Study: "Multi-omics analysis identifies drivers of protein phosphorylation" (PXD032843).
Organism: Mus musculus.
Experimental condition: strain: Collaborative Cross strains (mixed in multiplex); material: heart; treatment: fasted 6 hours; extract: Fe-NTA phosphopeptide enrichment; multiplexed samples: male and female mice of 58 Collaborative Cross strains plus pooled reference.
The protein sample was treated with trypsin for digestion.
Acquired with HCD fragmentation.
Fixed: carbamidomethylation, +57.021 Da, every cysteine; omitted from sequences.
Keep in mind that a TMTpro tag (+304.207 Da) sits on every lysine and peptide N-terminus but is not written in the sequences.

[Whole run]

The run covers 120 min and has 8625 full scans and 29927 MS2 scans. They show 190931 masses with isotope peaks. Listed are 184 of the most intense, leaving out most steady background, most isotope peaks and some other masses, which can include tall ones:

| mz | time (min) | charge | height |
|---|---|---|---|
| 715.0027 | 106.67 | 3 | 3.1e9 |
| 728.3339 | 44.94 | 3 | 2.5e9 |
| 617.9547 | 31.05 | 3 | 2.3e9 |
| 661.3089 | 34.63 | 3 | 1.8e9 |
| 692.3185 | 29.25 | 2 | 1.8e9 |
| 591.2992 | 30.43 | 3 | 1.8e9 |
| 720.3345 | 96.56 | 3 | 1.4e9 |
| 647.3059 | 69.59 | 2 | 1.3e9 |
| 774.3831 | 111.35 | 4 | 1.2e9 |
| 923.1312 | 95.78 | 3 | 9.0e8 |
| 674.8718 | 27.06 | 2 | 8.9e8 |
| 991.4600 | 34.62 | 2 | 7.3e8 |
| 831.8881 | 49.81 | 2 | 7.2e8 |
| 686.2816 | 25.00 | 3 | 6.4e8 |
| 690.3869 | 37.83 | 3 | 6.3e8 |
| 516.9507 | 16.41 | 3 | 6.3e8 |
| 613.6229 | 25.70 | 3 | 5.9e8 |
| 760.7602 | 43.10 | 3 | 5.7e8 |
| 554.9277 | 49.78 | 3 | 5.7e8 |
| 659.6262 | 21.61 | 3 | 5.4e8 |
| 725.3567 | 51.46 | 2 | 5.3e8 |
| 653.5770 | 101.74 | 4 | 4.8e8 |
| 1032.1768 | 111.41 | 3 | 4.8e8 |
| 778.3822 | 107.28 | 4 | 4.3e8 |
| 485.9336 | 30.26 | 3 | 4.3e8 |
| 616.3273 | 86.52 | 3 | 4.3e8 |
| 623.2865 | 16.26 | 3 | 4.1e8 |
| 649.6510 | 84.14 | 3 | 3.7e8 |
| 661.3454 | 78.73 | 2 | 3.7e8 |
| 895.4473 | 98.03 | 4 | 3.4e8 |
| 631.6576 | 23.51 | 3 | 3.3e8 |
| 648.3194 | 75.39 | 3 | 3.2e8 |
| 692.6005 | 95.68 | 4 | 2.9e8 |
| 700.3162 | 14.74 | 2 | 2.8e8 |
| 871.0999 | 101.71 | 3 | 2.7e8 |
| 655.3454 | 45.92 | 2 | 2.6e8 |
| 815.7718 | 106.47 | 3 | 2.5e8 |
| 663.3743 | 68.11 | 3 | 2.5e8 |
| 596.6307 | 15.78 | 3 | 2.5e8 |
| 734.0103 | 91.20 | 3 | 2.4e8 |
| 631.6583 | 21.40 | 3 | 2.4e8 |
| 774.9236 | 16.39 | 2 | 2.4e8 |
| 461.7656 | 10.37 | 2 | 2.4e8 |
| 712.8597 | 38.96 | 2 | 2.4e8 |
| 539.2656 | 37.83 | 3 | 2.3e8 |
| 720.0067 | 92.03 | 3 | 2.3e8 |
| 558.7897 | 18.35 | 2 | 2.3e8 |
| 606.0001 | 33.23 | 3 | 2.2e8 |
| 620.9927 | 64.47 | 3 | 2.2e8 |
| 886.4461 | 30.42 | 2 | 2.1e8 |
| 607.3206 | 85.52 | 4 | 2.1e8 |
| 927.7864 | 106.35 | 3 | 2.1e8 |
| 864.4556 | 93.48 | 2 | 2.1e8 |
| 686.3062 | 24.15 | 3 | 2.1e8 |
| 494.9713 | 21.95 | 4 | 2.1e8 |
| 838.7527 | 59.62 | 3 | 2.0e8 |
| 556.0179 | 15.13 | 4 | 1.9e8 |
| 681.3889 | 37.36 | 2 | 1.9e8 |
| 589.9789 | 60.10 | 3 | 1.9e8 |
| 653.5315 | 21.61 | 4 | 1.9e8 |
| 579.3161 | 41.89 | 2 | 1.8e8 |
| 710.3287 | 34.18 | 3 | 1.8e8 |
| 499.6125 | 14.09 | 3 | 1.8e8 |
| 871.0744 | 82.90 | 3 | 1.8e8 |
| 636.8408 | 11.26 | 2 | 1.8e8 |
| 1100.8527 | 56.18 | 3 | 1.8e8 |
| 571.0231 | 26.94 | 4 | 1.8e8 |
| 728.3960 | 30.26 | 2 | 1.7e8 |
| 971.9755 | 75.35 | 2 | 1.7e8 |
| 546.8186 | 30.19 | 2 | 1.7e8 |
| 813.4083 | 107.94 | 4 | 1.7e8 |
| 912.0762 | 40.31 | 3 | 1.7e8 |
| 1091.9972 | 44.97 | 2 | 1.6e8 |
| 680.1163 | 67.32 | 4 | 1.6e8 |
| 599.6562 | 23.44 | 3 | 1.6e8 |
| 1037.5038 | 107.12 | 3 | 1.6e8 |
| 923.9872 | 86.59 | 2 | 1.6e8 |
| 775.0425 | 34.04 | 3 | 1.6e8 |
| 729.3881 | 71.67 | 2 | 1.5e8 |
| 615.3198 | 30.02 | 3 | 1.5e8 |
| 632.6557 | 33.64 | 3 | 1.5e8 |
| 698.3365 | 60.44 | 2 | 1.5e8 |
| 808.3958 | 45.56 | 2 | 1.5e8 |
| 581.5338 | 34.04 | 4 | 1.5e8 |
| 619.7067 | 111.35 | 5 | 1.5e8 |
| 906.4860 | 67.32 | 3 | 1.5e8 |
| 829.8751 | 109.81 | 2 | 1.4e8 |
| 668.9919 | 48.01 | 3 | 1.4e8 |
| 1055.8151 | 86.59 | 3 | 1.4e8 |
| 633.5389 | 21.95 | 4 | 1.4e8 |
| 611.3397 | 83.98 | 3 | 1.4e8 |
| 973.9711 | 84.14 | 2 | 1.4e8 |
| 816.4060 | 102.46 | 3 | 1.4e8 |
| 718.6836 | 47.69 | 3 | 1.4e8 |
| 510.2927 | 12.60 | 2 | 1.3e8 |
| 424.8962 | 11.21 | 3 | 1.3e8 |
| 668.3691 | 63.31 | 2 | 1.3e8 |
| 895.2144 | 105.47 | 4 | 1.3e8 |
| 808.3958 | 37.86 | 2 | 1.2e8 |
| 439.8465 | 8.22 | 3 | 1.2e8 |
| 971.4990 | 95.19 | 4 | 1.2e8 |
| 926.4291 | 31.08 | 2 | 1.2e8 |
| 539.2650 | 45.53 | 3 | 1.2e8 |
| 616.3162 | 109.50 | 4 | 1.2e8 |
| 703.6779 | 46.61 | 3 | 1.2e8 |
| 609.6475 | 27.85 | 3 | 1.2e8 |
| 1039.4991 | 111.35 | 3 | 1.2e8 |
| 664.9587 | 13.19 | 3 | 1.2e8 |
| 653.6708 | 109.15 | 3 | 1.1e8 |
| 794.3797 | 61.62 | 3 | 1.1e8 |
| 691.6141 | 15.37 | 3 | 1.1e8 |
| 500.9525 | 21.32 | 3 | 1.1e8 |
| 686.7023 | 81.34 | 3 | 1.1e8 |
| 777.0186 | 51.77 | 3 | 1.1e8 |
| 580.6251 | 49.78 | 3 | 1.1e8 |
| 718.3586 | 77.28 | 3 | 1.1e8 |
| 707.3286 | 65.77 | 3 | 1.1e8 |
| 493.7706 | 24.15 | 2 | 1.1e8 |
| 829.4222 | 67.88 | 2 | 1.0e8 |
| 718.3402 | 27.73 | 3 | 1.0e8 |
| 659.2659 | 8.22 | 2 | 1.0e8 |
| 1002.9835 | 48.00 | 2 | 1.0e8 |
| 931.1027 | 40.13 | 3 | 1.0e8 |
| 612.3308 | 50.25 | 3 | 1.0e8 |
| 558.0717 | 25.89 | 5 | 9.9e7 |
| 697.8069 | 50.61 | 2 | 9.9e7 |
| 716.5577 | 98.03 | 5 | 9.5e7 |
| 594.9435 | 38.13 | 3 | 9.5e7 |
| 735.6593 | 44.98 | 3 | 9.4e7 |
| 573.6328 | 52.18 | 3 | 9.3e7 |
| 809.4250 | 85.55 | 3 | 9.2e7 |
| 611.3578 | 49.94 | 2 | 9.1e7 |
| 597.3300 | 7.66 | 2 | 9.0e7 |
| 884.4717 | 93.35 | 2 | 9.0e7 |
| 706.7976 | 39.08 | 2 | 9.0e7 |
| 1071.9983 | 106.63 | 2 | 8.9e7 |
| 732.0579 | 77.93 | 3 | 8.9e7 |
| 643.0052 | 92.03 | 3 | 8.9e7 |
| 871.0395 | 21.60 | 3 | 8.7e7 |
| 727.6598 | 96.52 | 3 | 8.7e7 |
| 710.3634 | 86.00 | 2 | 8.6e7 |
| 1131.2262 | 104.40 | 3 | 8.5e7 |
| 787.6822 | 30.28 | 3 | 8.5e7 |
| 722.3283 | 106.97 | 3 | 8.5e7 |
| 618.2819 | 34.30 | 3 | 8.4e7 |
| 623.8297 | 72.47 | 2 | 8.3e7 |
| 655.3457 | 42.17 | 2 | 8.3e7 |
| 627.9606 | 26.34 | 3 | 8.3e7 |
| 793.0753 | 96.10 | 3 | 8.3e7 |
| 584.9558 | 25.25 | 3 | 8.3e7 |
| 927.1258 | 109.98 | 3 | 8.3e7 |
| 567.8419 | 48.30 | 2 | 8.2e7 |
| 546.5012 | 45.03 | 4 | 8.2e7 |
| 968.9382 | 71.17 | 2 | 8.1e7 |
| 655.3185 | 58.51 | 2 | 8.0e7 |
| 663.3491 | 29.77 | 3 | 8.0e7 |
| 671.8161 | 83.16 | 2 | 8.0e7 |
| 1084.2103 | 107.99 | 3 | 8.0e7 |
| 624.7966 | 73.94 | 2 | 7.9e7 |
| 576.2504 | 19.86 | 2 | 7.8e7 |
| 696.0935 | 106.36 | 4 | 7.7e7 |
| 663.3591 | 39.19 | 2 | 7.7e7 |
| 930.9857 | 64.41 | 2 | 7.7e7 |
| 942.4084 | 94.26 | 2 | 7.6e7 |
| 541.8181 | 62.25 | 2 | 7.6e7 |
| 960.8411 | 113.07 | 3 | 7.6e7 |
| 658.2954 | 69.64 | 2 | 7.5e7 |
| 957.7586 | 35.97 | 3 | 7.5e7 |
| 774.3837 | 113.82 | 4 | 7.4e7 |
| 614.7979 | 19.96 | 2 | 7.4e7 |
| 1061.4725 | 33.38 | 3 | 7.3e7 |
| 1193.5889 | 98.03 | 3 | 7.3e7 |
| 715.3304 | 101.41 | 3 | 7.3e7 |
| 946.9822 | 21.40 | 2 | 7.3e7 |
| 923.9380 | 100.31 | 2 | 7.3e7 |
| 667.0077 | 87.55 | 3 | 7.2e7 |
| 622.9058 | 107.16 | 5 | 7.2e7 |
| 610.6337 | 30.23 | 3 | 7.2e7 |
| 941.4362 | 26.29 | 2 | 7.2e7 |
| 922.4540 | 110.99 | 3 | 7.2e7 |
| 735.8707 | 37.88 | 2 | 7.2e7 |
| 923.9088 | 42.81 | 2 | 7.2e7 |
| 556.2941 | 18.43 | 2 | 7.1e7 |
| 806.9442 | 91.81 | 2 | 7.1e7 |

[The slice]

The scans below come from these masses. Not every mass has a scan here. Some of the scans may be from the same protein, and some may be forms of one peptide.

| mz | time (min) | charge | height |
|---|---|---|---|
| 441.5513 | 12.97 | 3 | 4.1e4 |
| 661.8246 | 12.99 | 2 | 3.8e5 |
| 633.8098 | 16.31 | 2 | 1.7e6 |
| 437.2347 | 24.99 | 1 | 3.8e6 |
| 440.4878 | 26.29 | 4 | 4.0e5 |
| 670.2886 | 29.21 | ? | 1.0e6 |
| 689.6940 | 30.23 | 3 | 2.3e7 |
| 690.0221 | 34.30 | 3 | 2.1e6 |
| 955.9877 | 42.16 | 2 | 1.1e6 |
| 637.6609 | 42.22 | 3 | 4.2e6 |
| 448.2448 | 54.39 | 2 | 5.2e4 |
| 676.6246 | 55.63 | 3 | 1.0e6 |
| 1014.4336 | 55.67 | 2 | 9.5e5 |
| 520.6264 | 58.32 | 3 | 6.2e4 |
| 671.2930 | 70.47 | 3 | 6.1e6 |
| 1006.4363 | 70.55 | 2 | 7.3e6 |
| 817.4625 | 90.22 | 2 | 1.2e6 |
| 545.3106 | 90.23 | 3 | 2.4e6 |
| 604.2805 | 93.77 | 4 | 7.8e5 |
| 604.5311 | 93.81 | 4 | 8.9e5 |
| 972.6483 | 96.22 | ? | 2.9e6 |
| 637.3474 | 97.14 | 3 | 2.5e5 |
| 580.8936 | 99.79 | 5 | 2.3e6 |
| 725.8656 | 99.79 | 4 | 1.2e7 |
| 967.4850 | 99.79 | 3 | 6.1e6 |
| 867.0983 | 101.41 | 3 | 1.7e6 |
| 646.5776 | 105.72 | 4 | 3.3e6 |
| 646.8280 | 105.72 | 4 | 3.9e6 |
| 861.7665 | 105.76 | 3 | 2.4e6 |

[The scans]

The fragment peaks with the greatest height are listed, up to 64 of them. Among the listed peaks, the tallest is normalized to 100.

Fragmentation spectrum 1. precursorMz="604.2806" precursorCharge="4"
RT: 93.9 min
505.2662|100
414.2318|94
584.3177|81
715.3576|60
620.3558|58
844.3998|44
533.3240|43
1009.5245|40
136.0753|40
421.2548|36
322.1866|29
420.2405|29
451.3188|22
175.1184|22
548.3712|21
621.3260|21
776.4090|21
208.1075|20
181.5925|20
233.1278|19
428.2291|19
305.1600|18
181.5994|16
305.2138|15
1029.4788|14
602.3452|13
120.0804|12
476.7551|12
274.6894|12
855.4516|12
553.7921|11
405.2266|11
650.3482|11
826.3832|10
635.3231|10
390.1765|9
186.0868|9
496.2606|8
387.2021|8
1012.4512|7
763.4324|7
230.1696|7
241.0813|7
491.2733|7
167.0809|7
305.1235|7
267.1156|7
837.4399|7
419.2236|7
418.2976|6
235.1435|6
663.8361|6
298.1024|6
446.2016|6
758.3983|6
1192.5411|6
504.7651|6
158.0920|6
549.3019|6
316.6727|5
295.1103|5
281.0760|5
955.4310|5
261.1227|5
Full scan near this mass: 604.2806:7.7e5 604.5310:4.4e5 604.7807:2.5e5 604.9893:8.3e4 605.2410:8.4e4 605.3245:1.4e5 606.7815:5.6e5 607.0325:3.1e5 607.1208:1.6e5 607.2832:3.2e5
Best hit: DLSSS[Phospho]PPGPYGQEMYVFR
Chance of being right: 70%
Other contenders: DLSS[Phospho]SPPGPYGQEMYVFR - 25%
The doubt is over which residue is modified.
From: 5'-AMP-activated protein kinase subunit beta-2 (Prkab2, Q6PAM0)
Fragment ions under the best match: 584.3177 [y4] | 715.3576 [y5] | 620.3558 [b3] | 844.3998 [y6] | 533.3240 [b2] | 136.0753 [Imm-Y] | 421.2548 [y3] | 322.1866 [y2] | 420.2405 [b1] | 175.1184 [y1] | 776.4090 [b5-98] | 233.1278 [internal PY-28] | 305.1600 [y2-17] | 305.2138 [tag ion] | 1029.4788 [y8] | 602.3452 [b3-18] | 120.0804 [Imm-F] | 826.3832 [y6-18] | 186.0868 [internal GQ] | 1012.4512 [y8-17] | 267.1156 [internal MY-28] | 446.2016 [internal PYGQ] | 1192.5411 [y9] | 158.0920 [y1-17] | 295.1103 [internal MY] | 955.4310 [y7-17] | 261.1227 [internal PY]

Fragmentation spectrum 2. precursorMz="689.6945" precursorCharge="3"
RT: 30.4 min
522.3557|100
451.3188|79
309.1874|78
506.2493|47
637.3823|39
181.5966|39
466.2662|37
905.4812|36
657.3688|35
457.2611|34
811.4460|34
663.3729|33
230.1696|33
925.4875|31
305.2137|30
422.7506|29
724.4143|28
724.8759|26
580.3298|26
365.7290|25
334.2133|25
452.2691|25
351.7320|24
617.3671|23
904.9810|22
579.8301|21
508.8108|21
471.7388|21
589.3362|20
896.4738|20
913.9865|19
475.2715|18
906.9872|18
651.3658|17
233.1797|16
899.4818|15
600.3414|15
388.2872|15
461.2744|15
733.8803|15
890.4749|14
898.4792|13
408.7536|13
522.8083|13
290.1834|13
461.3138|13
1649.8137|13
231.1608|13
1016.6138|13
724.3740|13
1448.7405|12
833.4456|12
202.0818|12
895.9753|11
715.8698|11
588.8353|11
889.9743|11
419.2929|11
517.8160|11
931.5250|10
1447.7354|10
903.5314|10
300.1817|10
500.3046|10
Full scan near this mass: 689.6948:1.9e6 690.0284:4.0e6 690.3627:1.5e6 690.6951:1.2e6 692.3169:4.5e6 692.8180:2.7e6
Best hit: RSS[Phospho]LNSINSSDAK
Chance of being right: 85%
Other contenders: RS[Phospho]SLNSINSSDAK - 10%
The doubt is over which residue is modified.
From: Dual specificity calcium/calmodulin-dependent 3',5'-cyclic nucleotide phosphodiesterase 1C (Pde1c, Q64338)
Fragment ions under the best match: 522.3557 [y2] | 451.3188 [y1] | 309.1874 [b3-98(2+)] | 506.2493 [b6-18(2+)] | 637.3823 [y3] | 466.2662 [b6-98(2+)] | 811.4460 [y5] | 925.4875 [y6] | 305.2137 [tag ion] | 422.7506 [b5-98(2+)] | 724.4143 [y4] | 580.3298 [b8-98(2+)+i] | 365.7290 [b4-98(2+)] | 617.3671 [b3-98] | 579.8301 [b8-98(2+)] | 471.7388 [b5(2+)] | 522.8083 [b7-98(2+)] | 461.3138 [b1] | 231.1608 [b1(2+)] | 724.3740 [b11-98(2+)] | 1448.7405 [b11-98+i] | 202.0818 [internal NS] | 931.5250 [b6-98] | 1447.7354 [b11-98]

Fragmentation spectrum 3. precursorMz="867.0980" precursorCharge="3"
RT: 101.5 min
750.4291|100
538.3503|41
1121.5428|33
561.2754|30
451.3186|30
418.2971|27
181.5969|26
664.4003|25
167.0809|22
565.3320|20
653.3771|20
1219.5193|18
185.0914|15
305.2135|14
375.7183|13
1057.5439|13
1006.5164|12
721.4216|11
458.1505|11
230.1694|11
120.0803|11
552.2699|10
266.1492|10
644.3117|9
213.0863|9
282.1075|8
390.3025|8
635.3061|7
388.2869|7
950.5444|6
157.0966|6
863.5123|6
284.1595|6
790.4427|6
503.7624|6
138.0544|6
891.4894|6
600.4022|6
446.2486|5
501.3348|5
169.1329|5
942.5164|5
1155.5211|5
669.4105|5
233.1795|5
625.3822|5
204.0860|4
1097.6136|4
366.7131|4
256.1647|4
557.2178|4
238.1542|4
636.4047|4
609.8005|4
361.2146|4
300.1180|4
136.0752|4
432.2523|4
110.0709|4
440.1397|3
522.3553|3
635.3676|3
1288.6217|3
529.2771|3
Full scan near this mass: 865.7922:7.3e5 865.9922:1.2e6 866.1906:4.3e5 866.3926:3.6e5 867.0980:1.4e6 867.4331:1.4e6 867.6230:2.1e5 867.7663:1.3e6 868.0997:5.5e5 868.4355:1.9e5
Best hit: IM[Oxidation]VGS[Phospho]TDDPSVFSLPDSK
Chance of being right: 80%
Other contenders: IM[Oxidation]VGST[Phospho]DDPSVFSLPDSK - 15%
The doubt is over which residue is modified.
From: 5'-AMP-activated protein kinase subunit beta-2 (Prkab2, Q6PAM0)
Fragment ions under the best match: 750.4291 [y4] | 538.3503 [y2] | 1121.5428 [b8-98] | 451.3186 [y1] | 418.2971 [b1] | 664.4003 [b3] | 167.0809 [internal PS-18] | 565.3320 [b2] | 653.3771 [y3] | 1219.5193 [b8] | 185.0914 [internal PS] | 305.2135 [tag ion] | 375.7183 [y4(2+)] | 1006.5164 [b7-98] | 721.4216 [b4] | 120.0803 [Imm-F] | 266.1492 [internal PSV-18] | 213.0863 [internal DP] | 282.1075 [internal DPS-18] | 390.3025 [a1] | 950.5444 [y6] | 157.0966 [internal VG] | 863.5123 [y5] | 284.1595 [internal PSV] | 790.4427 [b5-98] | 891.4894 [b6-98] | 600.4022 [b3-64] | 501.3348 [b2-64] | 1155.5211 [b8-64] | 1097.6136 [y7] | 366.7131 [y4-18(2+)] | 636.4047 [a3] | 300.1180 [internal DPS] | 635.3676 [y3-18]

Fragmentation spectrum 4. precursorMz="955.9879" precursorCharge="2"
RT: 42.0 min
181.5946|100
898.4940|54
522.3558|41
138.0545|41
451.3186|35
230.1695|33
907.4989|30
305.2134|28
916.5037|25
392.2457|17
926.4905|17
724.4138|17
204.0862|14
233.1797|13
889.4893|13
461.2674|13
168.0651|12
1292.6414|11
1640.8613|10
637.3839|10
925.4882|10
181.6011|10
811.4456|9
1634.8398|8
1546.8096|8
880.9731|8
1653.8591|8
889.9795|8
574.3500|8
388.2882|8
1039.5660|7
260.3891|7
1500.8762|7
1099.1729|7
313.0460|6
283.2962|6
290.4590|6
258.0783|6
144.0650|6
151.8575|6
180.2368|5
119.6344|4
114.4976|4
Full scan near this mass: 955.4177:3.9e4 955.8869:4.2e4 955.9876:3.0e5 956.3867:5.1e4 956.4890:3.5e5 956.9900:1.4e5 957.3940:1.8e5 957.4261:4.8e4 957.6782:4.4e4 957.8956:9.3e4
Relative to scan 2, the neutral mass is about 156.10 Da lighter. The peaks in common include that scan's y1, y2, y3, y4, y5 and y6.
Best hit: SS[Phospho]LNSINSSDAK
Chance of being right: 85%
Other contenders: SSLNS[Phospho]INSSDAK - 15%
The doubt is over which residue is modified.
From: Dual specificity calcium/calmodulin-dependent 3',5'-cyclic nucleotide phosphodiesterase 1C (Pde1c, Q64338)
Fragment ions under the best match: 522.3558 [y2] | 451.3186 [y1] | 305.2134 [tag ion] | 392.2457 [b1] | 724.4138 [y4] | 461.2674 [b2-98] | 637.3839 [y3] | 925.4882 [y6] | 811.4456 [y5] | 574.3500 [b3-98]

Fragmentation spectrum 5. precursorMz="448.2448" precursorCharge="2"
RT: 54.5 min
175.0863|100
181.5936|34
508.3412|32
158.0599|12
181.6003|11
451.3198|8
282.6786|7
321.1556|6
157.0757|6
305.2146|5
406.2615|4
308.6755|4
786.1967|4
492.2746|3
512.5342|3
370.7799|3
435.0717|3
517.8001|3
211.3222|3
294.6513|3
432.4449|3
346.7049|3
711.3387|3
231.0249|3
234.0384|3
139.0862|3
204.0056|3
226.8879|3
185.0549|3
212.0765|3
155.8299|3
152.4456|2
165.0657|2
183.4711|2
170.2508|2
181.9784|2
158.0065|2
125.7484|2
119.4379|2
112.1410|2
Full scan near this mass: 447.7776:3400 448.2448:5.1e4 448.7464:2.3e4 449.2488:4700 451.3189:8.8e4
Best hit: unknown

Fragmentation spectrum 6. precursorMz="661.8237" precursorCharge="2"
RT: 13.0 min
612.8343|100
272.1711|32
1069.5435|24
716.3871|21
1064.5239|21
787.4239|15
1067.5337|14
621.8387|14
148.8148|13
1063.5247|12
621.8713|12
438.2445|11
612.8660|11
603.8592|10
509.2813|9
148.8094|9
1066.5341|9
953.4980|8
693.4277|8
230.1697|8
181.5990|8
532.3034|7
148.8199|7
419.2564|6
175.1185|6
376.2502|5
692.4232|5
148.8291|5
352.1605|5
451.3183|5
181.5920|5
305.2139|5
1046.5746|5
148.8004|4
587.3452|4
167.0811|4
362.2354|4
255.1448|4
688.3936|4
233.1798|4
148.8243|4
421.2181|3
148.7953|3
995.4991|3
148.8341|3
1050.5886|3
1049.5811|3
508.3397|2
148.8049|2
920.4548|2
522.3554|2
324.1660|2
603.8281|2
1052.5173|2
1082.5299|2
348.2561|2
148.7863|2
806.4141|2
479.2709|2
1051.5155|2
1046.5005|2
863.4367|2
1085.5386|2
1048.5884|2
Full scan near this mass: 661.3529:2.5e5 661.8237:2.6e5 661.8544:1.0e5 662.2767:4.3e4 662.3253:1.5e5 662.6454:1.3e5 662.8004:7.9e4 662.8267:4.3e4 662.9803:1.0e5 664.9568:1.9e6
Best hit: GGPAEAPS[Phospho]PR
Chance of being right: 99%
Other contenders: none in contention
From: Transmembrane protein 245 (Tmem245, B1AZA5)
Fragment ions: 612.8343 [precursor-98(2+)] | 272.1711 [y2] | 716.3871 [b5] | 787.4239 [b6] | 438.2445 [y4-98] | 509.2813 [y5-98] | 953.4980 [b8-98] | 419.2564 [b2] | 175.1185 [y1] | 305.2139 [tag ion] | 587.3452 [b4] | 362.2354 [b1] | 255.1448 [y2-17] | 688.3936 [a5] | 806.4141 [y8-98] | 863.4367 [y9-98]

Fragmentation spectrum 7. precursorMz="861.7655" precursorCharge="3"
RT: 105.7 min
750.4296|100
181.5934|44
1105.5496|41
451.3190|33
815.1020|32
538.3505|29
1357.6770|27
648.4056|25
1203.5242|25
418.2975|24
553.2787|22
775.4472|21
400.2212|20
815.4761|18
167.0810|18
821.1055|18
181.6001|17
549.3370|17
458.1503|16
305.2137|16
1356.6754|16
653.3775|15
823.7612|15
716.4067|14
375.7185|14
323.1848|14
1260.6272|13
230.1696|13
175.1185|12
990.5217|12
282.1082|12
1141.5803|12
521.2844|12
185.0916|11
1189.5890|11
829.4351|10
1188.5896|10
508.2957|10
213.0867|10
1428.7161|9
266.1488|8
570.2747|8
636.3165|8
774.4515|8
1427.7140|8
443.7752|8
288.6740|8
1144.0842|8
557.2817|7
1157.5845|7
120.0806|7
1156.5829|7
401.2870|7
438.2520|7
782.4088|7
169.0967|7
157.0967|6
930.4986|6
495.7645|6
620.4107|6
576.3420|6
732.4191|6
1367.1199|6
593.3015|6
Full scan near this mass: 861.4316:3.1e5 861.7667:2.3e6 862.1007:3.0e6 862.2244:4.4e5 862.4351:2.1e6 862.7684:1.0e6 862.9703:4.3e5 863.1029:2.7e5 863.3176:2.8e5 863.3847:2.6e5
Best hit: IMVGS[Phospho]TDDPSVFSLPDSK
Chance of being right: 80%
Other contenders: IMVGST[Phospho]DDPSVFSLPDSK - 20%
The doubt is over which residue is modified.
From: 5'-AMP-activated protein kinase subunit beta-2 (Prkab2, Q6PAM0)
Fragment ions under the best match: 750.4296 [y4] | 1105.5496 [b8-98] | 451.3190 [y1] | 538.3505 [y2] | 648.4056 [b3] | 1203.5242 [b8] | 418.2975 [b1] | 549.3370 [b2] | 305.2137 [tag ion] | 653.3775 [y3] | 375.7185 [y4(2+)] | 990.5217 [b7-98] | 774.4515 [b5-98] | 120.0806 [Imm-F] | 620.4107 [a3] | 732.4191 [y4-18]

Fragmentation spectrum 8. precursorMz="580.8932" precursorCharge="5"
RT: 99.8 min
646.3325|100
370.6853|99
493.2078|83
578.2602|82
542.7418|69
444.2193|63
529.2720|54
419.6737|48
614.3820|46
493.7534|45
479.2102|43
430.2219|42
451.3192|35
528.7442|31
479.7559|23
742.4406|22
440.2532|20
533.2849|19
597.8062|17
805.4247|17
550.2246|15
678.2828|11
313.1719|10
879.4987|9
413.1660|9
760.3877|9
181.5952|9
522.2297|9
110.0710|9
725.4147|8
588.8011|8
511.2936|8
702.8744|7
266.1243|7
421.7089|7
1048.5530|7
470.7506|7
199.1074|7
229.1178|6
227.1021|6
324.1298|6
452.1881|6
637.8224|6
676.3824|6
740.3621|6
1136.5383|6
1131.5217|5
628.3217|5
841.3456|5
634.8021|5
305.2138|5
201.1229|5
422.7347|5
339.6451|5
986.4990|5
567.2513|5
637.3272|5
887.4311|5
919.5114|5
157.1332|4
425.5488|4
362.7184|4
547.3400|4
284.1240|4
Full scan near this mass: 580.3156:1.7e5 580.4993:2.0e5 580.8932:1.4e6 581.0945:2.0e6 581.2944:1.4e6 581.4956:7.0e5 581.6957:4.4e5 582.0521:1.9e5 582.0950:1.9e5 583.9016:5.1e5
Best hit: S[Phospho]HNDFVAILDLPEGEHQYK
Chance of being right: 99%
Other contenders: none in contention
From: 5'-AMP-activated protein kinase subunit beta-2 (Prkab2, Q6PAM0)
Fragment ions: 646.3325 [y8(2+)] | 370.6853 [b4-98(2+)] | 493.2078 [b5(2+)] | 578.2602 [b7(2+)] | 542.7418 [b6(2+)] | 444.2193 [a1] | 529.2720 [b7-98(2+)] | 419.6737 [b4(2+)] | 614.3820 [y2] | 493.7534 [b6-98(2+)] | 451.3192 [y1] | 742.4406 [y3] | 440.2532 [y4(2+)] | 533.2849 [y6(2+)] | 597.8062 [y7(2+)] | 550.2246 [internal PEGEH] | 678.2828 [internal PEGEHQ] | 313.1719 [b3-98(2+)] | 879.4987 [y4] | 413.1660 [internal PEGE] | 760.3877 [y10(2+)] | 110.0710 [Imm-H] | 725.4147 [y3-17] | 588.8011 [y7-18(2+)] | 511.2936 [b2-98] | 702.8744 [y9(2+)] | 266.1243 [internal HQ] | 199.1074 [internal PE-28] | 229.1178 [internal LD] | 227.1021 [internal PE] | 324.1298 [internal GEH] | 452.1881 [internal GEHQ] | 637.8224 [y8-17(2+)] | 740.3621 [b4-98] | 634.8021 [b8(2+)] | 305.2138 [tag ion] | 201.1229 [internal LD-28] | 986.4990 [b6-98] | 637.3272 [y8-18(2+)] | 887.4311 [b5-98] | 284.1240 [internal PEG]

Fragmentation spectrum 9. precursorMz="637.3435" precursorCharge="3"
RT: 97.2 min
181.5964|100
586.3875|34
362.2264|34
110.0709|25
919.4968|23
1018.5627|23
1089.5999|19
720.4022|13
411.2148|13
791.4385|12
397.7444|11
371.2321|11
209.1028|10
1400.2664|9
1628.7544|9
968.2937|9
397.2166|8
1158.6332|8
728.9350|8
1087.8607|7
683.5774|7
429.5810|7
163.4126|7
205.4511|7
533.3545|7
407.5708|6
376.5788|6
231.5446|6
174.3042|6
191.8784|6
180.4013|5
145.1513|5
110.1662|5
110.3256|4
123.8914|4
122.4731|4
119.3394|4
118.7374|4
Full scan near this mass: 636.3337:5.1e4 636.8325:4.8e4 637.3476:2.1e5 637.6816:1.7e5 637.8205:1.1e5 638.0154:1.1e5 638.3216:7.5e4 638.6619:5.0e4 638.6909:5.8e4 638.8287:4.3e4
Best hit: S[Phospho]IVHAVQAGIFVER
Chance of being right: 90%
Other contenders: none in contention
From: Dual specificity calcium/calmodulin-dependent 3',5'-cyclic nucleotide phosphodiesterase 1C (Pde1c, Q64338) (or a close relative)
Fragment ions: 586.3875 [b3-98] | 362.2264 [b4-98(2+)] | 110.0709 [Imm-H] | 919.4968 [y8] | 1018.5627 [y9] | 1089.5999 [y10] | 720.4022 [y6] | 411.2148 [b4(2+)] | 791.4385 [y7] | 397.7444 [b5-98(2+)] | 209.1028 [internal HA]

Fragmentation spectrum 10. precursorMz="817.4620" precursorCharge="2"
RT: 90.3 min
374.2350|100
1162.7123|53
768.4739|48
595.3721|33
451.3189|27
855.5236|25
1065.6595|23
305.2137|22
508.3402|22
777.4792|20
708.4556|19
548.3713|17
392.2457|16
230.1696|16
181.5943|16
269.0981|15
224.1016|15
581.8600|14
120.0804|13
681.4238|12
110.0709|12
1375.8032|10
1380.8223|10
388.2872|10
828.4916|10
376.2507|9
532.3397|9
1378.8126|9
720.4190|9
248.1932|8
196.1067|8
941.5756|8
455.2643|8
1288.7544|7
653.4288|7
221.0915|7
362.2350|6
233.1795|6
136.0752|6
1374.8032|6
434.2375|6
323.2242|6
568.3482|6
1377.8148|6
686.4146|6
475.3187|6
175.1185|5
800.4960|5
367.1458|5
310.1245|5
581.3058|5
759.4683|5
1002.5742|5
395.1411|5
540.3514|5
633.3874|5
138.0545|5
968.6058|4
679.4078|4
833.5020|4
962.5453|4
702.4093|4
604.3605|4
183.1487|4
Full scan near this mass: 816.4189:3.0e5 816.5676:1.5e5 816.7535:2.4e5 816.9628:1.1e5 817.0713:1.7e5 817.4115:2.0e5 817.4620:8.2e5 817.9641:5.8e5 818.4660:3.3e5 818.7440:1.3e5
Best hit: S[Phospho]PPIFLSGK
Chance of being right: 99%
Other contenders: none in contention
From: General transcription factor II-I (Gtf2i, Q3UHU8)
Fragment ions: 1162.7123 [y8] | 768.4739 [precursor-98(2+)] | 595.3721 [y3] | 451.3189 [y1] | 855.5236 [y5] | 1065.6595 [y7] | 305.2137 [tag ion] | 508.3402 [y2] | 708.4556 [y4] | 581.8600 [y8(2+)] | 120.0804 [Imm-F] | 681.4238 [b4-98] | 828.4916 [b5-98] | 941.5756 [b6-98] | 455.2643 [internal PPIF] | 568.3482 [internal PPIFL] | 968.6058 [y6]

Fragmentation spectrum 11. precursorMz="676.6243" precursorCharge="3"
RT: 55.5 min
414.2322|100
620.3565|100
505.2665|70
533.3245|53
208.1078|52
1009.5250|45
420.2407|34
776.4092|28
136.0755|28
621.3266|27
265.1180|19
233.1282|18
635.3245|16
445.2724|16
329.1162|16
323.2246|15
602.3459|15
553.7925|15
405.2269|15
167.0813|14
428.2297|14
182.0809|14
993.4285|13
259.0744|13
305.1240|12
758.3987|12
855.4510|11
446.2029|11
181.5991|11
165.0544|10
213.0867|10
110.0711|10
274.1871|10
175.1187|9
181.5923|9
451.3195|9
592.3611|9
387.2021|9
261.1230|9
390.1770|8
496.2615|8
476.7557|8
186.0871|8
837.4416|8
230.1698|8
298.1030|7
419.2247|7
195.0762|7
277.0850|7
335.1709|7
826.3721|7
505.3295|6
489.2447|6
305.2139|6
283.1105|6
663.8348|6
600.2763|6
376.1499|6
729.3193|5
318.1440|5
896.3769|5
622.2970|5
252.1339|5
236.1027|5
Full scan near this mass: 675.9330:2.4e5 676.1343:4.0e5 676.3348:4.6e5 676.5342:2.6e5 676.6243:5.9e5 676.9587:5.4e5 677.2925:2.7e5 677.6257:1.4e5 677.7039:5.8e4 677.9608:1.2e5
Best hit: DLSSS[Phospho]PPGPYGQEM[Oxidation]Y
Chance of being right: 65%
Other contenders: DLSS[Phospho]SPPGPYGQEM[Oxidation]Y - 10%
The doubt is over which residue is modified.
From: 5'-AMP-activated protein kinase subunit beta-2 (Prkab2, Q6PAM0), if the peptide is right
Fragment ions under the best match: 620.3565 [b3] | 533.3245 [b2] | 420.2407 [b1] | 776.4092 [b5-98] | 136.0755 [Imm-Y] | 265.1180 [y2-64] | 329.1162 [y2] | 602.3459 [b3-18] | 182.0809 [y1] | 993.4285 [y9-64] | 446.2029 [internal PYGQ] | 592.3611 [a3] | 505.3295 [a2] | 305.2139 [tag ion] | 600.2763 [internal PGPYGQ] | 318.1440 [internal GPY] | 896.3769 [y8-64] | 252.1339 [internal PPG]

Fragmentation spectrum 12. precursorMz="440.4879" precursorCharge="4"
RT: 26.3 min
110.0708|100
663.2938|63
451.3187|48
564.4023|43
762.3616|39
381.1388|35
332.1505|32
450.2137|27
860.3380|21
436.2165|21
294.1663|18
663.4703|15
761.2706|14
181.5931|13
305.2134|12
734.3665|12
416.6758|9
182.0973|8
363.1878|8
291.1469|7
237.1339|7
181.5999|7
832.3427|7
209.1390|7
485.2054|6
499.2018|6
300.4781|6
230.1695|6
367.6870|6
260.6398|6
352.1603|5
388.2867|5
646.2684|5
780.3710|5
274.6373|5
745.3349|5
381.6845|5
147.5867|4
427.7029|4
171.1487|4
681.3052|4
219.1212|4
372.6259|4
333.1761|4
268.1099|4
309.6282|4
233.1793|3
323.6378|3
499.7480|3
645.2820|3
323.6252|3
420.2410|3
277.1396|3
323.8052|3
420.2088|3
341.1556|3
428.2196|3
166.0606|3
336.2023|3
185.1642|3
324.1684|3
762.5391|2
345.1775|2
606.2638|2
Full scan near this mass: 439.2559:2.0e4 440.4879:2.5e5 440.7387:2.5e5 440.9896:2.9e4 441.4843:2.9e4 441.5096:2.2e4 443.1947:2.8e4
Best hit: no confident match

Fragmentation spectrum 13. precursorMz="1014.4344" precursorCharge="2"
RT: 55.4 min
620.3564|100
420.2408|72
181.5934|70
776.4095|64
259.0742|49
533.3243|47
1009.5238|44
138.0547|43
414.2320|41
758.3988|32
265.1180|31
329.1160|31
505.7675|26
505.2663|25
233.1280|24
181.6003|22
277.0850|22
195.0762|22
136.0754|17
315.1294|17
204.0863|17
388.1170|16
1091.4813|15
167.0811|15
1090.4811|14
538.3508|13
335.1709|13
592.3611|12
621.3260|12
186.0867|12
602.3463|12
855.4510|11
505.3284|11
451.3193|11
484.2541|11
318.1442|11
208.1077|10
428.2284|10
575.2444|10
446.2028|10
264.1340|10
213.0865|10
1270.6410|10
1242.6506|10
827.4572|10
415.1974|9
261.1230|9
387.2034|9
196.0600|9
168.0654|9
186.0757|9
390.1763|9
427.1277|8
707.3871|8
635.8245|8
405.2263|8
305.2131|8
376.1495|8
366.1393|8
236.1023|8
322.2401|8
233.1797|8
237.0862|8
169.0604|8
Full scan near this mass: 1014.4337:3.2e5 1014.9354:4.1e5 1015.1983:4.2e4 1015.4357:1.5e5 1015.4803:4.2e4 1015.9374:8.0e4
Best hit: DLSSS[Phospho]PPGPYGQEM[Oxidation]Y
Chance of being right: 45%
Other contenders: DLSSSPPGPYGQEM[Oxidation]Y[Phospho] - 5%
The doubt is over which residue is modified.
From: 5'-AMP-activated protein kinase subunit beta-2 (Prkab2, Q6PAM0), if the peptide is right
Fragment ions under the best match: 620.3564 [b3] | 420.2408 [b1] | 776.4095 [b5-98] | 533.3243 [b2] | 265.1180 [y2-64] | 329.1160 [y2] | 136.0754 [Imm-Y] | 315.1294 [internal GQE] | 1091.4813 [y10-64+i] | 1090.4811 [y10-64] | 592.3611 [a3] | 602.3463 [b3-18] | 505.3284 [a2] | 318.1442 [internal GPY] | 575.2444 [internal PYGQE] | 446.2028 [internal PYGQ] | 415.1974 [internal PGPY] | 707.3871 [b4] | 305.2131 [tag ion]

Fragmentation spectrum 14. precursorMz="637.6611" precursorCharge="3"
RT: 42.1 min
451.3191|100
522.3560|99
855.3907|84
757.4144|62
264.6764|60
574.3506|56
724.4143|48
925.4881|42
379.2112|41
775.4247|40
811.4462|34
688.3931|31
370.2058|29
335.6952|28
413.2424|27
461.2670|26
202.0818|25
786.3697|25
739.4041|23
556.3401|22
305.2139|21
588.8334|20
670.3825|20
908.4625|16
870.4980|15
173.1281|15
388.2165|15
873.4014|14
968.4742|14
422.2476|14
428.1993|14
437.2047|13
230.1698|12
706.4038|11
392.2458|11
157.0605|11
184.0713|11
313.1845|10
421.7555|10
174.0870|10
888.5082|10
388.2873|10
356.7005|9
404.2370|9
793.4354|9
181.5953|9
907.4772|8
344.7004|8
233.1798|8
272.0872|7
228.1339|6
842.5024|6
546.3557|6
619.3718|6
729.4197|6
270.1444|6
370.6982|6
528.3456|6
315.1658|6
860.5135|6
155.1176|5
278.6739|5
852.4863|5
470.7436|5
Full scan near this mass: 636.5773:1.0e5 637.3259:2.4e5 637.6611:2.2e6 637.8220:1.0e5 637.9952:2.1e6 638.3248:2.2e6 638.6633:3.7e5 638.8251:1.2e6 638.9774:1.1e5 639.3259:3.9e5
The same neutral mass as scan 4, in a different charge state and at about the same time. Shared peaks include scan 4's b1, y1, y2, y4, y5 and y6.
Best hit: SS[Phospho]LNSINSSDAK
Chance of being right: 98%
Other contenders: none in contention
From: Dual specificity calcium/calmodulin-dependent 3',5'-cyclic nucleotide phosphodiesterase 1C (Pde1c, Q64338)
Fragment ions: 451.3191 [y1] | 522.3560 [y2] | 855.3907 [b5-18] | 574.3506 [b3-98] | 724.4143 [y4] | 925.4881 [y6] | 775.4247 [b5-98] | 811.4462 [y5] | 688.3931 [b4-98] | 461.2670 [b2-98] | 202.0818 [internal NS] | 786.3697 [b4] | 305.2139 [tag ion] | 908.4625 [y6-17] | 873.4014 [b5] | 968.4742 [b6-18] | 706.4038 [y4-18] | 392.2458 [b1] | 184.0713 [internal NS-18] | 174.0870 [internal NS-28] | 888.5082 [b6-98] | 793.4354 [y5-18] | 907.4772 [y6-18] | 228.1339 [internal LN] | 619.3718 [y3-18] | 315.1658 [internal LNS]

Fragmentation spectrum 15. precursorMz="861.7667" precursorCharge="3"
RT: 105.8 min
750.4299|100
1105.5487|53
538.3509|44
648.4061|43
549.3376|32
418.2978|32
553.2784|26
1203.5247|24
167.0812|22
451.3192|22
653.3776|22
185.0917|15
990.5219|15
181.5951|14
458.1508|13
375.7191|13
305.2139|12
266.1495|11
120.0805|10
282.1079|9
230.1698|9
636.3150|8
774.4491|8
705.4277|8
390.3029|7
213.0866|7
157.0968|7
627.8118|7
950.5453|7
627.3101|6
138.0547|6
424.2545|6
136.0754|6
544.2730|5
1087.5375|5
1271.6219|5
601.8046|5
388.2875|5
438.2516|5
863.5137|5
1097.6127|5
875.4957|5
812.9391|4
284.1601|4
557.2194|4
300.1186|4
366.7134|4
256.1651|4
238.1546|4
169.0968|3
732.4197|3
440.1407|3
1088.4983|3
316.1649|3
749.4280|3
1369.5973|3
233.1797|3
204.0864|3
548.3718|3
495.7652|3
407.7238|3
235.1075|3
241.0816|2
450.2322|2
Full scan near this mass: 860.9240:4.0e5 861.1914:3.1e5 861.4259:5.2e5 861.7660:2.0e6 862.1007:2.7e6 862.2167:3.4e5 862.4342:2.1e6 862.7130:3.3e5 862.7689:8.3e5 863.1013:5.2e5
Best hit: IMVGS[Phospho]TDDPSVFSLPDSK
Chance of being right: 85%
Other contenders: IMVGST[Phospho]DDPSVFSLPDSK - 15%
The doubt is over which residue is modified.
From: 5'-AMP-activated protein kinase subunit beta-2 (Prkab2, Q6PAM0)
Fragment ions under the best match: 750.4299 [y4] | 1105.5487 [b8-98] | 538.3509 [y2] | 648.4061 [b3] | 549.3376 [b2] | 418.2978 [b1] | 1203.5247 [b8] | 167.0812 [internal PS-18] | 451.3192 [y1] | 653.3776 [y3] | 185.0917 [internal PS] | 990.5219 [b7-98] | 375.7191 [y4(2+)] | 305.2139 [tag ion] | 266.1495 [internal PSV-18] | 120.0805 [Imm-F] | 282.1079 [internal DPS-18] | 774.4491 [b5-98] | 705.4277 [b4] | 390.3029 [a1] | 213.0866 [internal DP] | 157.0968 [internal VG] | 950.5453 [y6] | 863.5137 [y5] | 1097.6127 [y7] | 875.4957 [b6-98] | 284.1601 [internal PSV] | 300.1186 [internal DPS] | 366.7134 [y4-18(2+)] | 732.4197 [y4-18] | 1088.4983 [b7] | 1369.5973 [b10-18] | 235.1075 [internal FS]

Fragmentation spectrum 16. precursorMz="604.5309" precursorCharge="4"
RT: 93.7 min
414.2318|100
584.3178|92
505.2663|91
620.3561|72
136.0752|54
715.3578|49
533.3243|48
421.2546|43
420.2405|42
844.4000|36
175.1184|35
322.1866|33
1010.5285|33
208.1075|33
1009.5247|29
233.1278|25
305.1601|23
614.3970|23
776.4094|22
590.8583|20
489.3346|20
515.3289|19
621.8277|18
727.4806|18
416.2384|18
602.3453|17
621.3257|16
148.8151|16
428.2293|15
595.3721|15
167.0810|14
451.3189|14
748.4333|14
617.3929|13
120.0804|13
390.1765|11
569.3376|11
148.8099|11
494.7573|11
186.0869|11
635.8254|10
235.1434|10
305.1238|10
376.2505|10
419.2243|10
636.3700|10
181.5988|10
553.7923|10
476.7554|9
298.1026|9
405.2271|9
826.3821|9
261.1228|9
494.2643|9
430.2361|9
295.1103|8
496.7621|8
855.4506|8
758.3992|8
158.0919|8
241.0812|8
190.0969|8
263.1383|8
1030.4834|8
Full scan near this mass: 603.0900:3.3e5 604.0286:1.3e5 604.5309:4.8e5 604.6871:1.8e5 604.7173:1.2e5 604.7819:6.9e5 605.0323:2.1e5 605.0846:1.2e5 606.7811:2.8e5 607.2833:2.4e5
Best hit: DLSSS[Phospho]PPGPYGQEMYVFR at M+1
Chance of being right: 70%
Other contenders: DLSS[Phospho]SPPGPYGQEMYVFR at M+1 - 25%
The doubt is over which residue is modified.
From: 5'-AMP-activated protein kinase subunit beta-2 (Prkab2, Q6PAM0)
Fragment ions under the best match: 584.3178 [y4] | 620.3561 [b3] | 136.0752 [Imm-Y] | 715.3578 [y5] | 533.3243 [b2] | 421.2546 [y3] | 420.2405 [b1] | 844.4000 [y6] | 175.1184 [y1] | 322.1866 [y2] | 233.1278 [internal PY-28] | 305.1601 [y2-17] | 776.4094 [b5-98] | 602.3453 [b3-18] | 120.0804 [Imm-F] | 186.0869 [internal GQ] | 235.1434 [internal YV-28] | 826.3821 [y6-18] | 261.1228 [internal PY] | 295.1103 [internal MY] | 158.0919 [y1-17] | 263.1383 [internal YV]

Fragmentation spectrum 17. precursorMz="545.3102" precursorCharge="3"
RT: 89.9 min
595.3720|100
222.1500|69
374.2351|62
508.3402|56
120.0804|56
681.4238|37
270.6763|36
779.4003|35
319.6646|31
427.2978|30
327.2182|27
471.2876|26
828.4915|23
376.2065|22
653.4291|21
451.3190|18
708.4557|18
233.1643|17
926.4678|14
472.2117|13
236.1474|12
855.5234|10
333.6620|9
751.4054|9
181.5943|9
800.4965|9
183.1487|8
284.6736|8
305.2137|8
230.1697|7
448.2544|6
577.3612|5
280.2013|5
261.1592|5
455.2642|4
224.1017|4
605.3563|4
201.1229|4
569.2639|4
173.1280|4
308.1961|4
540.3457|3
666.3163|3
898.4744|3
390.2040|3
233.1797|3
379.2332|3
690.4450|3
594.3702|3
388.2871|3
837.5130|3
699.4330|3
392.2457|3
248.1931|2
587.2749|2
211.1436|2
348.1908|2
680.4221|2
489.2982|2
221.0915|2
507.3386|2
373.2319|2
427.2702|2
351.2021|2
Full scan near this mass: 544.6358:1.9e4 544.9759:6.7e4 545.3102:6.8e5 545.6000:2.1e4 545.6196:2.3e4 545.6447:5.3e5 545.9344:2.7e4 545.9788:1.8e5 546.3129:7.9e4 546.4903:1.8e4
Same neutral mass as scan 10, at another charge and at about the same time. Recurring here: scan 10's y1, y2, y3, y4 and y5.
Best hit: S[Phospho]PPIFLSGK
Chance of being right: 99%
Other contenders: none in contention
From: General transcription factor II-I (Gtf2i, Q3UHU8)
Fragment ions: 595.3720 [y3] | 508.3402 [y2] | 120.0804 [Imm-F] | 681.4238 [b4-98] | 779.4003 [b4] | 471.2876 [b2-98] | 828.4915 [b5-98] | 451.3190 [y1] | 708.4557 [y4] | 233.1643 [internal IF-28] | 926.4678 [b5] | 472.2117 [b1] | 855.5234 [y5] | 751.4054 [a4] | 183.1487 [internal PI-28] | 305.2137 [tag ion] | 577.3612 [y3-18] | 261.1592 [internal IF] | 455.2642 [internal PPIF] | 201.1229 [internal LS] | 569.2639 [b2] | 173.1280 [internal LS-28] | 308.1961 [internal PPI] | 666.3163 [b3] | 898.4744 [a5] | 690.4450 [y4-18] | 837.5130 [y5-18] | 211.1436 [internal PI] | 348.1908 [internal FLS]

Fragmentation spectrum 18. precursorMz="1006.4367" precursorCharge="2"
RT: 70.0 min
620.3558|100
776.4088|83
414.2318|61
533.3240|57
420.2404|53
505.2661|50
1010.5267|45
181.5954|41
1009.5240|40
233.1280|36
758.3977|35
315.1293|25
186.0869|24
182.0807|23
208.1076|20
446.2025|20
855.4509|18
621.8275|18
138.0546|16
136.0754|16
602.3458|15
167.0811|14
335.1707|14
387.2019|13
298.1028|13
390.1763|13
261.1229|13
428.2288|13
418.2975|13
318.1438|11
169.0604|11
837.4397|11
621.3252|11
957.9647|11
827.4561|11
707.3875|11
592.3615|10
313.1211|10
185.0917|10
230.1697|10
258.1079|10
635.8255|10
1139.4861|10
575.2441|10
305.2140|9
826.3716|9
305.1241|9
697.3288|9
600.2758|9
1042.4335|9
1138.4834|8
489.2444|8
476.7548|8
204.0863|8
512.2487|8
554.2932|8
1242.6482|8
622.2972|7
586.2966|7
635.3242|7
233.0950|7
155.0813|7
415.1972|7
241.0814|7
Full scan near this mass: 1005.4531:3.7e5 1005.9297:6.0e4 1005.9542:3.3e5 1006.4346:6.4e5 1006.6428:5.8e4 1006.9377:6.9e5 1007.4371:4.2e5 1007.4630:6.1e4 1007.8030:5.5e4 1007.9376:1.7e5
Best hit: DLSSS[Phospho]PPGPYGQEMY
Chance of being right: 98%
Other contenders: none in contention
From: 5'-AMP-activated protein kinase subunit beta-2 (Prkab2, Q6PAM0)
Fragment ions: 620.3558 [b3] | 776.4088 [b5-98] | 533.3240 [b2] | 420.2404 [b1] | 315.1293 [internal GQE] | 182.0807 [y1] | 446.2025 [internal PYGQ] | 136.0754 [Imm-Y] | 602.3458 [b3-18] | 318.1438 [internal GPY] | 707.3875 [b4] | 592.3615 [a3] | 313.1211 [y2] | 1139.4861 [y10+i] | 575.2441 [internal PYGQE] | 305.2140 [tag ion] | 600.2758 [internal PGPYGQ] | 1138.4834 [y10] | 512.2487 [internal PPGPY] | 415.1972 [internal PGPY]

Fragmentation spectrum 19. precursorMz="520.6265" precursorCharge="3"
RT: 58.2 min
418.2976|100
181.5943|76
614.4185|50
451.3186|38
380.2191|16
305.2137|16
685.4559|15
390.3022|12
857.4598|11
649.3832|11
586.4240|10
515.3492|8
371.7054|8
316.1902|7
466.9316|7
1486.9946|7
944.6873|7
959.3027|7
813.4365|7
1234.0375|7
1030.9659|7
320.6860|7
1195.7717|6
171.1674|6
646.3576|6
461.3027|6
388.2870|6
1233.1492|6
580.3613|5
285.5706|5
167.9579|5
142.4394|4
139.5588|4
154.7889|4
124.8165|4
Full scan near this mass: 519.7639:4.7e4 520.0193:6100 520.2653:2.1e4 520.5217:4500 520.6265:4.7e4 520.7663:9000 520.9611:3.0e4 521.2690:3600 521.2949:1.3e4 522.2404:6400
Best hit: no peptide assigned

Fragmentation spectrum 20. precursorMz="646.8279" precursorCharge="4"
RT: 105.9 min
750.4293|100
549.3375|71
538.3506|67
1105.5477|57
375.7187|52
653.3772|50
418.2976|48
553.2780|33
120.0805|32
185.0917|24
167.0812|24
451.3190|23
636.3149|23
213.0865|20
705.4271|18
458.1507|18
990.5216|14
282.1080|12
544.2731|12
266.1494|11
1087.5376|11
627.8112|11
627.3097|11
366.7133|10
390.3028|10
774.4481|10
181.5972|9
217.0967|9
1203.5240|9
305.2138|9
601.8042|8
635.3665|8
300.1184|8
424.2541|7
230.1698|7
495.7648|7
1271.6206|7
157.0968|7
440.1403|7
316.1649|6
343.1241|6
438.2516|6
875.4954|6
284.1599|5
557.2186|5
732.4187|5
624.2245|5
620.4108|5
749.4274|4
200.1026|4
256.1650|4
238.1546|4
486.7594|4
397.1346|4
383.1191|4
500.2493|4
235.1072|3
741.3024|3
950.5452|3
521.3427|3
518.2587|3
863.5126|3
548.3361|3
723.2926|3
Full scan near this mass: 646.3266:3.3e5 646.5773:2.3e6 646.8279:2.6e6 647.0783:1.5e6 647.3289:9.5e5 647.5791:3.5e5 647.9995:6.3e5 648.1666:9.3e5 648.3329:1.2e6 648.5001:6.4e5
Best hit: IMVGS[Phospho]TDDPSVFSLPDSK at M+1
Chance of being right: 80%
Other contenders: IMVGST[Phospho]DDPSVFSLPDSK at M+1 - 15%
The doubt is over which residue is modified.
From: 5'-AMP-activated protein kinase subunit beta-2 (Prkab2, Q6PAM0)
Fragment ions under the best match: 750.4293 [y4] | 549.3375 [b2] | 538.3506 [y2] | 1105.5477 [b8-98] | 375.7187 [y4(2+)] | 653.3772 [y3] | 418.2976 [b1] | 120.0805 [Imm-F] | 185.0917 [internal PS] | 167.0812 [internal PS-18] | 451.3190 [y1] | 213.0865 [internal DP] | 705.4271 [b4] | 990.5216 [b7-98] | 282.1080 [internal DPS-18] | 266.1494 [internal PSV-18] | 366.7133 [y4-18(2+)] | 390.3028 [a1] | 774.4481 [b5-98] | 217.0967 [internal FS-18] | 1203.5240 [b8] | 305.2138 [tag ion] | 635.3665 [y3-18] | 300.1184 [internal DPS] | 157.0968 [internal VG] | 875.4954 [b6-98] | 284.1599 [internal PSV] | 732.4187 [y4-18] | 620.4108 [a3] | 235.1072 [internal FS] | 950.5452 [y6] | 521.3427 [a2] | 518.2587 [internal PSVFS] | 863.5126 [y5]

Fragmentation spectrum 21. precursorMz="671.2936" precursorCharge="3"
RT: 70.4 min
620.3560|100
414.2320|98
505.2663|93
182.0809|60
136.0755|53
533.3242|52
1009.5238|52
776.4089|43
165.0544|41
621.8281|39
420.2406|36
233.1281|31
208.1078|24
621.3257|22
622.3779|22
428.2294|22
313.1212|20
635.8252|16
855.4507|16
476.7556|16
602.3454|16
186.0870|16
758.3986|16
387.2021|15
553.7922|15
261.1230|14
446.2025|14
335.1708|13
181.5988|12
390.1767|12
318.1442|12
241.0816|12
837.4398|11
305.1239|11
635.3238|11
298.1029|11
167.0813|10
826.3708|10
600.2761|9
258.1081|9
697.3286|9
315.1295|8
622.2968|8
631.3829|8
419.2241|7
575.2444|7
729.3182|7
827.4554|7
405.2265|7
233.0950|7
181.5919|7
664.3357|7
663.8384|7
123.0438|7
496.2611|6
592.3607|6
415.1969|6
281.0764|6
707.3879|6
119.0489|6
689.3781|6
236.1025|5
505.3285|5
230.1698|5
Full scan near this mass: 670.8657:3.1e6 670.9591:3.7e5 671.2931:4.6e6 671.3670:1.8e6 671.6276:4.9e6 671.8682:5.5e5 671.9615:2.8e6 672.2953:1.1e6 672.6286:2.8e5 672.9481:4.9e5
Same neutral mass as scan 18, at another charge and at about the same time. The peaks in common include that scan's b1, b2, b3, b4, y1 and y2.
Best hit: DLSSS[Phospho]PPGPYGQEMY
Chance of being right: 98%
Other contenders: none in contention
From: 5'-AMP-activated protein kinase subunit beta-2 (Prkab2, Q6PAM0)
Fragment ions: 620.3560 [b3] | 182.0809 [y1] | 136.0755 [Imm-Y] | 533.3242 [b2] | 776.4089 [b5-98] | 420.2406 [b1] | 313.1212 [y2] | 602.3454 [b3-18] | 446.2025 [internal PYGQ] | 318.1442 [internal GPY] | 600.2761 [internal PGPYGQ] | 315.1295 [internal GQE] | 575.2444 [internal PYGQE] | 592.3607 [a3] | 415.1969 [internal PGPY] | 707.3879 [b4] | 689.3781 [b4-18] | 505.3285 [a2]

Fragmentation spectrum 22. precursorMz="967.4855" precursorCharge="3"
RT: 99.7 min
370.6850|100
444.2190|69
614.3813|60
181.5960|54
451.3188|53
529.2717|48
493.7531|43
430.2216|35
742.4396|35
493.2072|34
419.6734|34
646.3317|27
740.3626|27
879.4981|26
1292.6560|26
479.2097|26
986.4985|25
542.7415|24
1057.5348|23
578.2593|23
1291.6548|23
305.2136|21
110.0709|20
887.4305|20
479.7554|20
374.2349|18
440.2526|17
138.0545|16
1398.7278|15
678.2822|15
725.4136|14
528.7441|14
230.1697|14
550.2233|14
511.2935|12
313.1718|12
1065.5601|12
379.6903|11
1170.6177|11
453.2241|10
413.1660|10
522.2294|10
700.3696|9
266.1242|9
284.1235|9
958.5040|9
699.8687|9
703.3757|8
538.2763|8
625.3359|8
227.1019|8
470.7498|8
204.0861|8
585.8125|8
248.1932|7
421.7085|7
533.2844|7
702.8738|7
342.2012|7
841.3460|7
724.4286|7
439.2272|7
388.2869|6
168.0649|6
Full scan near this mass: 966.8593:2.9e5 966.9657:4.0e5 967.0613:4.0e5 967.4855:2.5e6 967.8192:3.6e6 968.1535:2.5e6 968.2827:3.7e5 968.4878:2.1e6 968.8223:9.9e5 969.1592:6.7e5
Same neutral mass as scan 8, in a different charge state and at about the same time. The peaks in common include that scan's y1, y2, y3, y4, y4(2+), y6(2+), y8(2+) and y9(2+).
Best hit: S[Phospho]HNDFVAILDLPEGEHQYK
Chance of being right: 99%
Other contenders: none in contention
From: 5'-AMP-activated protein kinase subunit beta-2 (Prkab2, Q6PAM0)
Fragment ions: 370.6850 [b4-98(2+)] | 444.2190 [a1] | 614.3813 [y2] | 451.3188 [y1] | 529.2717 [b7-98(2+)] | 493.7531 [b6-98(2+)] | 742.4396 [y3] | 493.2072 [b5(2+)] | 419.6734 [b4(2+)] | 646.3317 [y8(2+)] | 740.3626 [b4-98] | 879.4981 [y4] | 1292.6560 [y8+i] | 986.4985 [b6-98] | 542.7415 [b6(2+)] | 1057.5348 [b7-98] | 578.2593 [b7(2+)] | 1291.6548 [y8] | 305.2136 [tag ion] | 110.0709 [Imm-H] | 887.4305 [b5-98] | 440.2526 [y4(2+)] | 1398.7278 [b10-98] | 678.2822 [internal PEGEHQ] | 725.4136 [y3-17] | 550.2233 [internal PEGEH] | 511.2935 [b2-98] | 313.1718 [b3-98(2+)] | 1065.5601 [y6] | 1170.6177 [b8-98] | 413.1660 [internal PEGE] | 700.3696 [b10-98(2+)+i] | 266.1242 [internal HQ] | 284.1235 [internal PEG] | 699.8687 [b10-98(2+)] | 703.3757 [y9(2+)+i] | 625.3359 [b3-98] | 227.1019 [internal PE] | 585.8125 [b8-98(2+)] | 533.2844 [y6(2+)] | 702.8738 [y9(2+)] | 342.2012 [internal ILD] | 724.4286 [y3-18]

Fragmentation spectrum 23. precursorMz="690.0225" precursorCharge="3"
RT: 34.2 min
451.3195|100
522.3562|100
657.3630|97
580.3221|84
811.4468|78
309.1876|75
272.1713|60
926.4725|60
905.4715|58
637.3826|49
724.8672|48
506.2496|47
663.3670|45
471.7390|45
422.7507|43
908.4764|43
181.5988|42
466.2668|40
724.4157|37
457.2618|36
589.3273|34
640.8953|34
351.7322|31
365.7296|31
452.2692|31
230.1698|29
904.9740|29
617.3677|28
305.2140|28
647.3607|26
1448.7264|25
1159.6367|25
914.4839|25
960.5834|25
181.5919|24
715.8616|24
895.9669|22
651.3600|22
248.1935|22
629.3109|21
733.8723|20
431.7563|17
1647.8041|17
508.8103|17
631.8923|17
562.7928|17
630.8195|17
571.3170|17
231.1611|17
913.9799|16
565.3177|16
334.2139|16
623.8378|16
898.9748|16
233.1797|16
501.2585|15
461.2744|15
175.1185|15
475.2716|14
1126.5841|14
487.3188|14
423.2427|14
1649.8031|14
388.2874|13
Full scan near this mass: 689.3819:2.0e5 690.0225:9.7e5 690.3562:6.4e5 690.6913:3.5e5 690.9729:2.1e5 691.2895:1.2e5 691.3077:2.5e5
Best hit: RSSLNSIN[Deamidated]S[Phospho]SDAK
Chance of being right: 50%
Other contenders: RSS[Phospho]LNSINSSDAK at M+1 - 15%
From: Dual specificity calcium/calmodulin-dependent 3',5'-cyclic nucleotide phosphodiesterase 1C (Pde1c, Q64338), if the peptide is right
Fragment ions under the best match: 451.3195 [y1] | 522.3562 [y2] | 657.3630 [precursor-98(3+)] | 580.3221 [b8-18(2+)] | 309.1876 [b3-18(2+)] | 637.3826 [y3] | 724.8672 [b11-98(2+)] | 422.7507 [b5-18(2+)] | 466.2668 [b6-18(2+)] | 724.4157 [y4] | 589.3273 [b8(2+)] | 365.7296 [b4-18(2+)] | 617.3677 [b3-18] | 305.2140 [tag ion] | 1448.7264 [b11-98] | 1159.6367 [b8-18] | 431.7563 [b5(2+)] | 231.1611 [b1(2+)] | 623.8378 [b9-98(2+)] | 475.2716 [b6(2+)] | 423.2427 [b5-17(2+)]

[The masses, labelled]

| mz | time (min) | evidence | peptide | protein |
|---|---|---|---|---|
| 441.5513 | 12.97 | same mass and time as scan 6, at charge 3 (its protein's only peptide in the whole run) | GGPAEAPS[Phospho]PR | Tmem245 (rests on one peptide) |
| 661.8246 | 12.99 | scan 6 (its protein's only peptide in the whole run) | GGPAEAPS[Phospho]PR | Tmem245 (rests on one peptide) |
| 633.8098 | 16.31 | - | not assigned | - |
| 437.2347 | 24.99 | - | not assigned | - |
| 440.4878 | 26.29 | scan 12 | not assigned | - |
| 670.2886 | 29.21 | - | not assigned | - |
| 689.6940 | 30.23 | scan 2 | RSS[Phospho]LNSINSSDAK (site uncertain) | Pde1c |
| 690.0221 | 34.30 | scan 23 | RSSLNSIN[Deamidated]S[Phospho]SDAK (only a guess) | Pde1c, if the peptide is right |
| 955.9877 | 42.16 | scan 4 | SS[Phospho]LNSINSSDAK (site uncertain) | Pde1c |
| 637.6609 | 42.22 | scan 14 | SS[Phospho]LNSINSSDAK | Pde1c |
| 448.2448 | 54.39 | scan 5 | not assigned | - |
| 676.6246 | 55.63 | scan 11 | DLSSS[Phospho]PPGPYGQEM[Oxidation]Y (uncertain) | Prkab2, if the peptide is right |
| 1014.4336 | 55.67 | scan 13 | DLSSS[Phospho]PPGPYGQEM[Oxidation]Y (only a guess) | Prkab2, if the peptide is right |
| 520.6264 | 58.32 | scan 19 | not assigned | - |
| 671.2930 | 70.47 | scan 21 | DLSSS[Phospho]PPGPYGQEMY | Prkab2 |
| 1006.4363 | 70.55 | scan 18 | DLSSS[Phospho]PPGPYGQEMY | Prkab2 |
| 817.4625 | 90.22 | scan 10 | S[Phospho]PPIFLSGK | Gtf2i |
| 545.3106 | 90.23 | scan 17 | S[Phospho]PPIFLSGK | Gtf2i |
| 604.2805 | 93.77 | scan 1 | DLSSS[Phospho]PPGPYGQEMYVFR (site uncertain) | Prkab2 |
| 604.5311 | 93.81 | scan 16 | DLSSS[Phospho]PPGPYGQEMYVFR at M+1 (site uncertain) | Prkab2 |
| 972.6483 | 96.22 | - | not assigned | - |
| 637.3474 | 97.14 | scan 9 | S[Phospho]IVHAVQAGIFVER | Pde1c (or a close relative) |
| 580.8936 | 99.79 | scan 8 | S[Phospho]HNDFVAILDLPEGEHQYK | Prkab2 |
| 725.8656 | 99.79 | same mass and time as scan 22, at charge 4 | S[Phospho]HNDFVAILDLPEGEHQYK | Prkab2 |
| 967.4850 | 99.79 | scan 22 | S[Phospho]HNDFVAILDLPEGEHQYK | Prkab2 |
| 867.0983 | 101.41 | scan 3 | IM[Oxidation]VGS[Phospho]TDDPSVFSLPDSK (site uncertain) | Prkab2 |
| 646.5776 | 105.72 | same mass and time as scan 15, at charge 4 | IMVGS[Phospho]TDDPSVFSLPDSK (site uncertain) | Prkab2 |
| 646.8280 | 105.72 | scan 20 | IMVGS[Phospho]TDDPSVFSLPDSK at M+1 (site uncertain) | Prkab2 |
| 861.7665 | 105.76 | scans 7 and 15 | IMVGS[Phospho]TDDPSVFSLPDSK (site uncertain) | Prkab2 |

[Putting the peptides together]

- Scans 1, 3, 7, 8, 15, 16, 18, 20, 21 and 22: 4 peptides of 5'-AMP-activated protein kinase subunit beta-2 (Prkab2, Q6PAM0). These scans cover residues 34-51, 107-125 and 179-196 of its 271 residues. Scans 11 and 13 may belong here too.
- Scans 2, 4, 9 and 14: 3 peptides of Dual specificity calcium/calmodulin-dependent 3',5'-cyclic nucleotide phosphodiesterase 1C (Pde1c, Q64338). These scans cover residues 129-142 and 467-479 of its 706 residues. 1 of the peptides could also come from a close relative. Scan 23 may belong here too.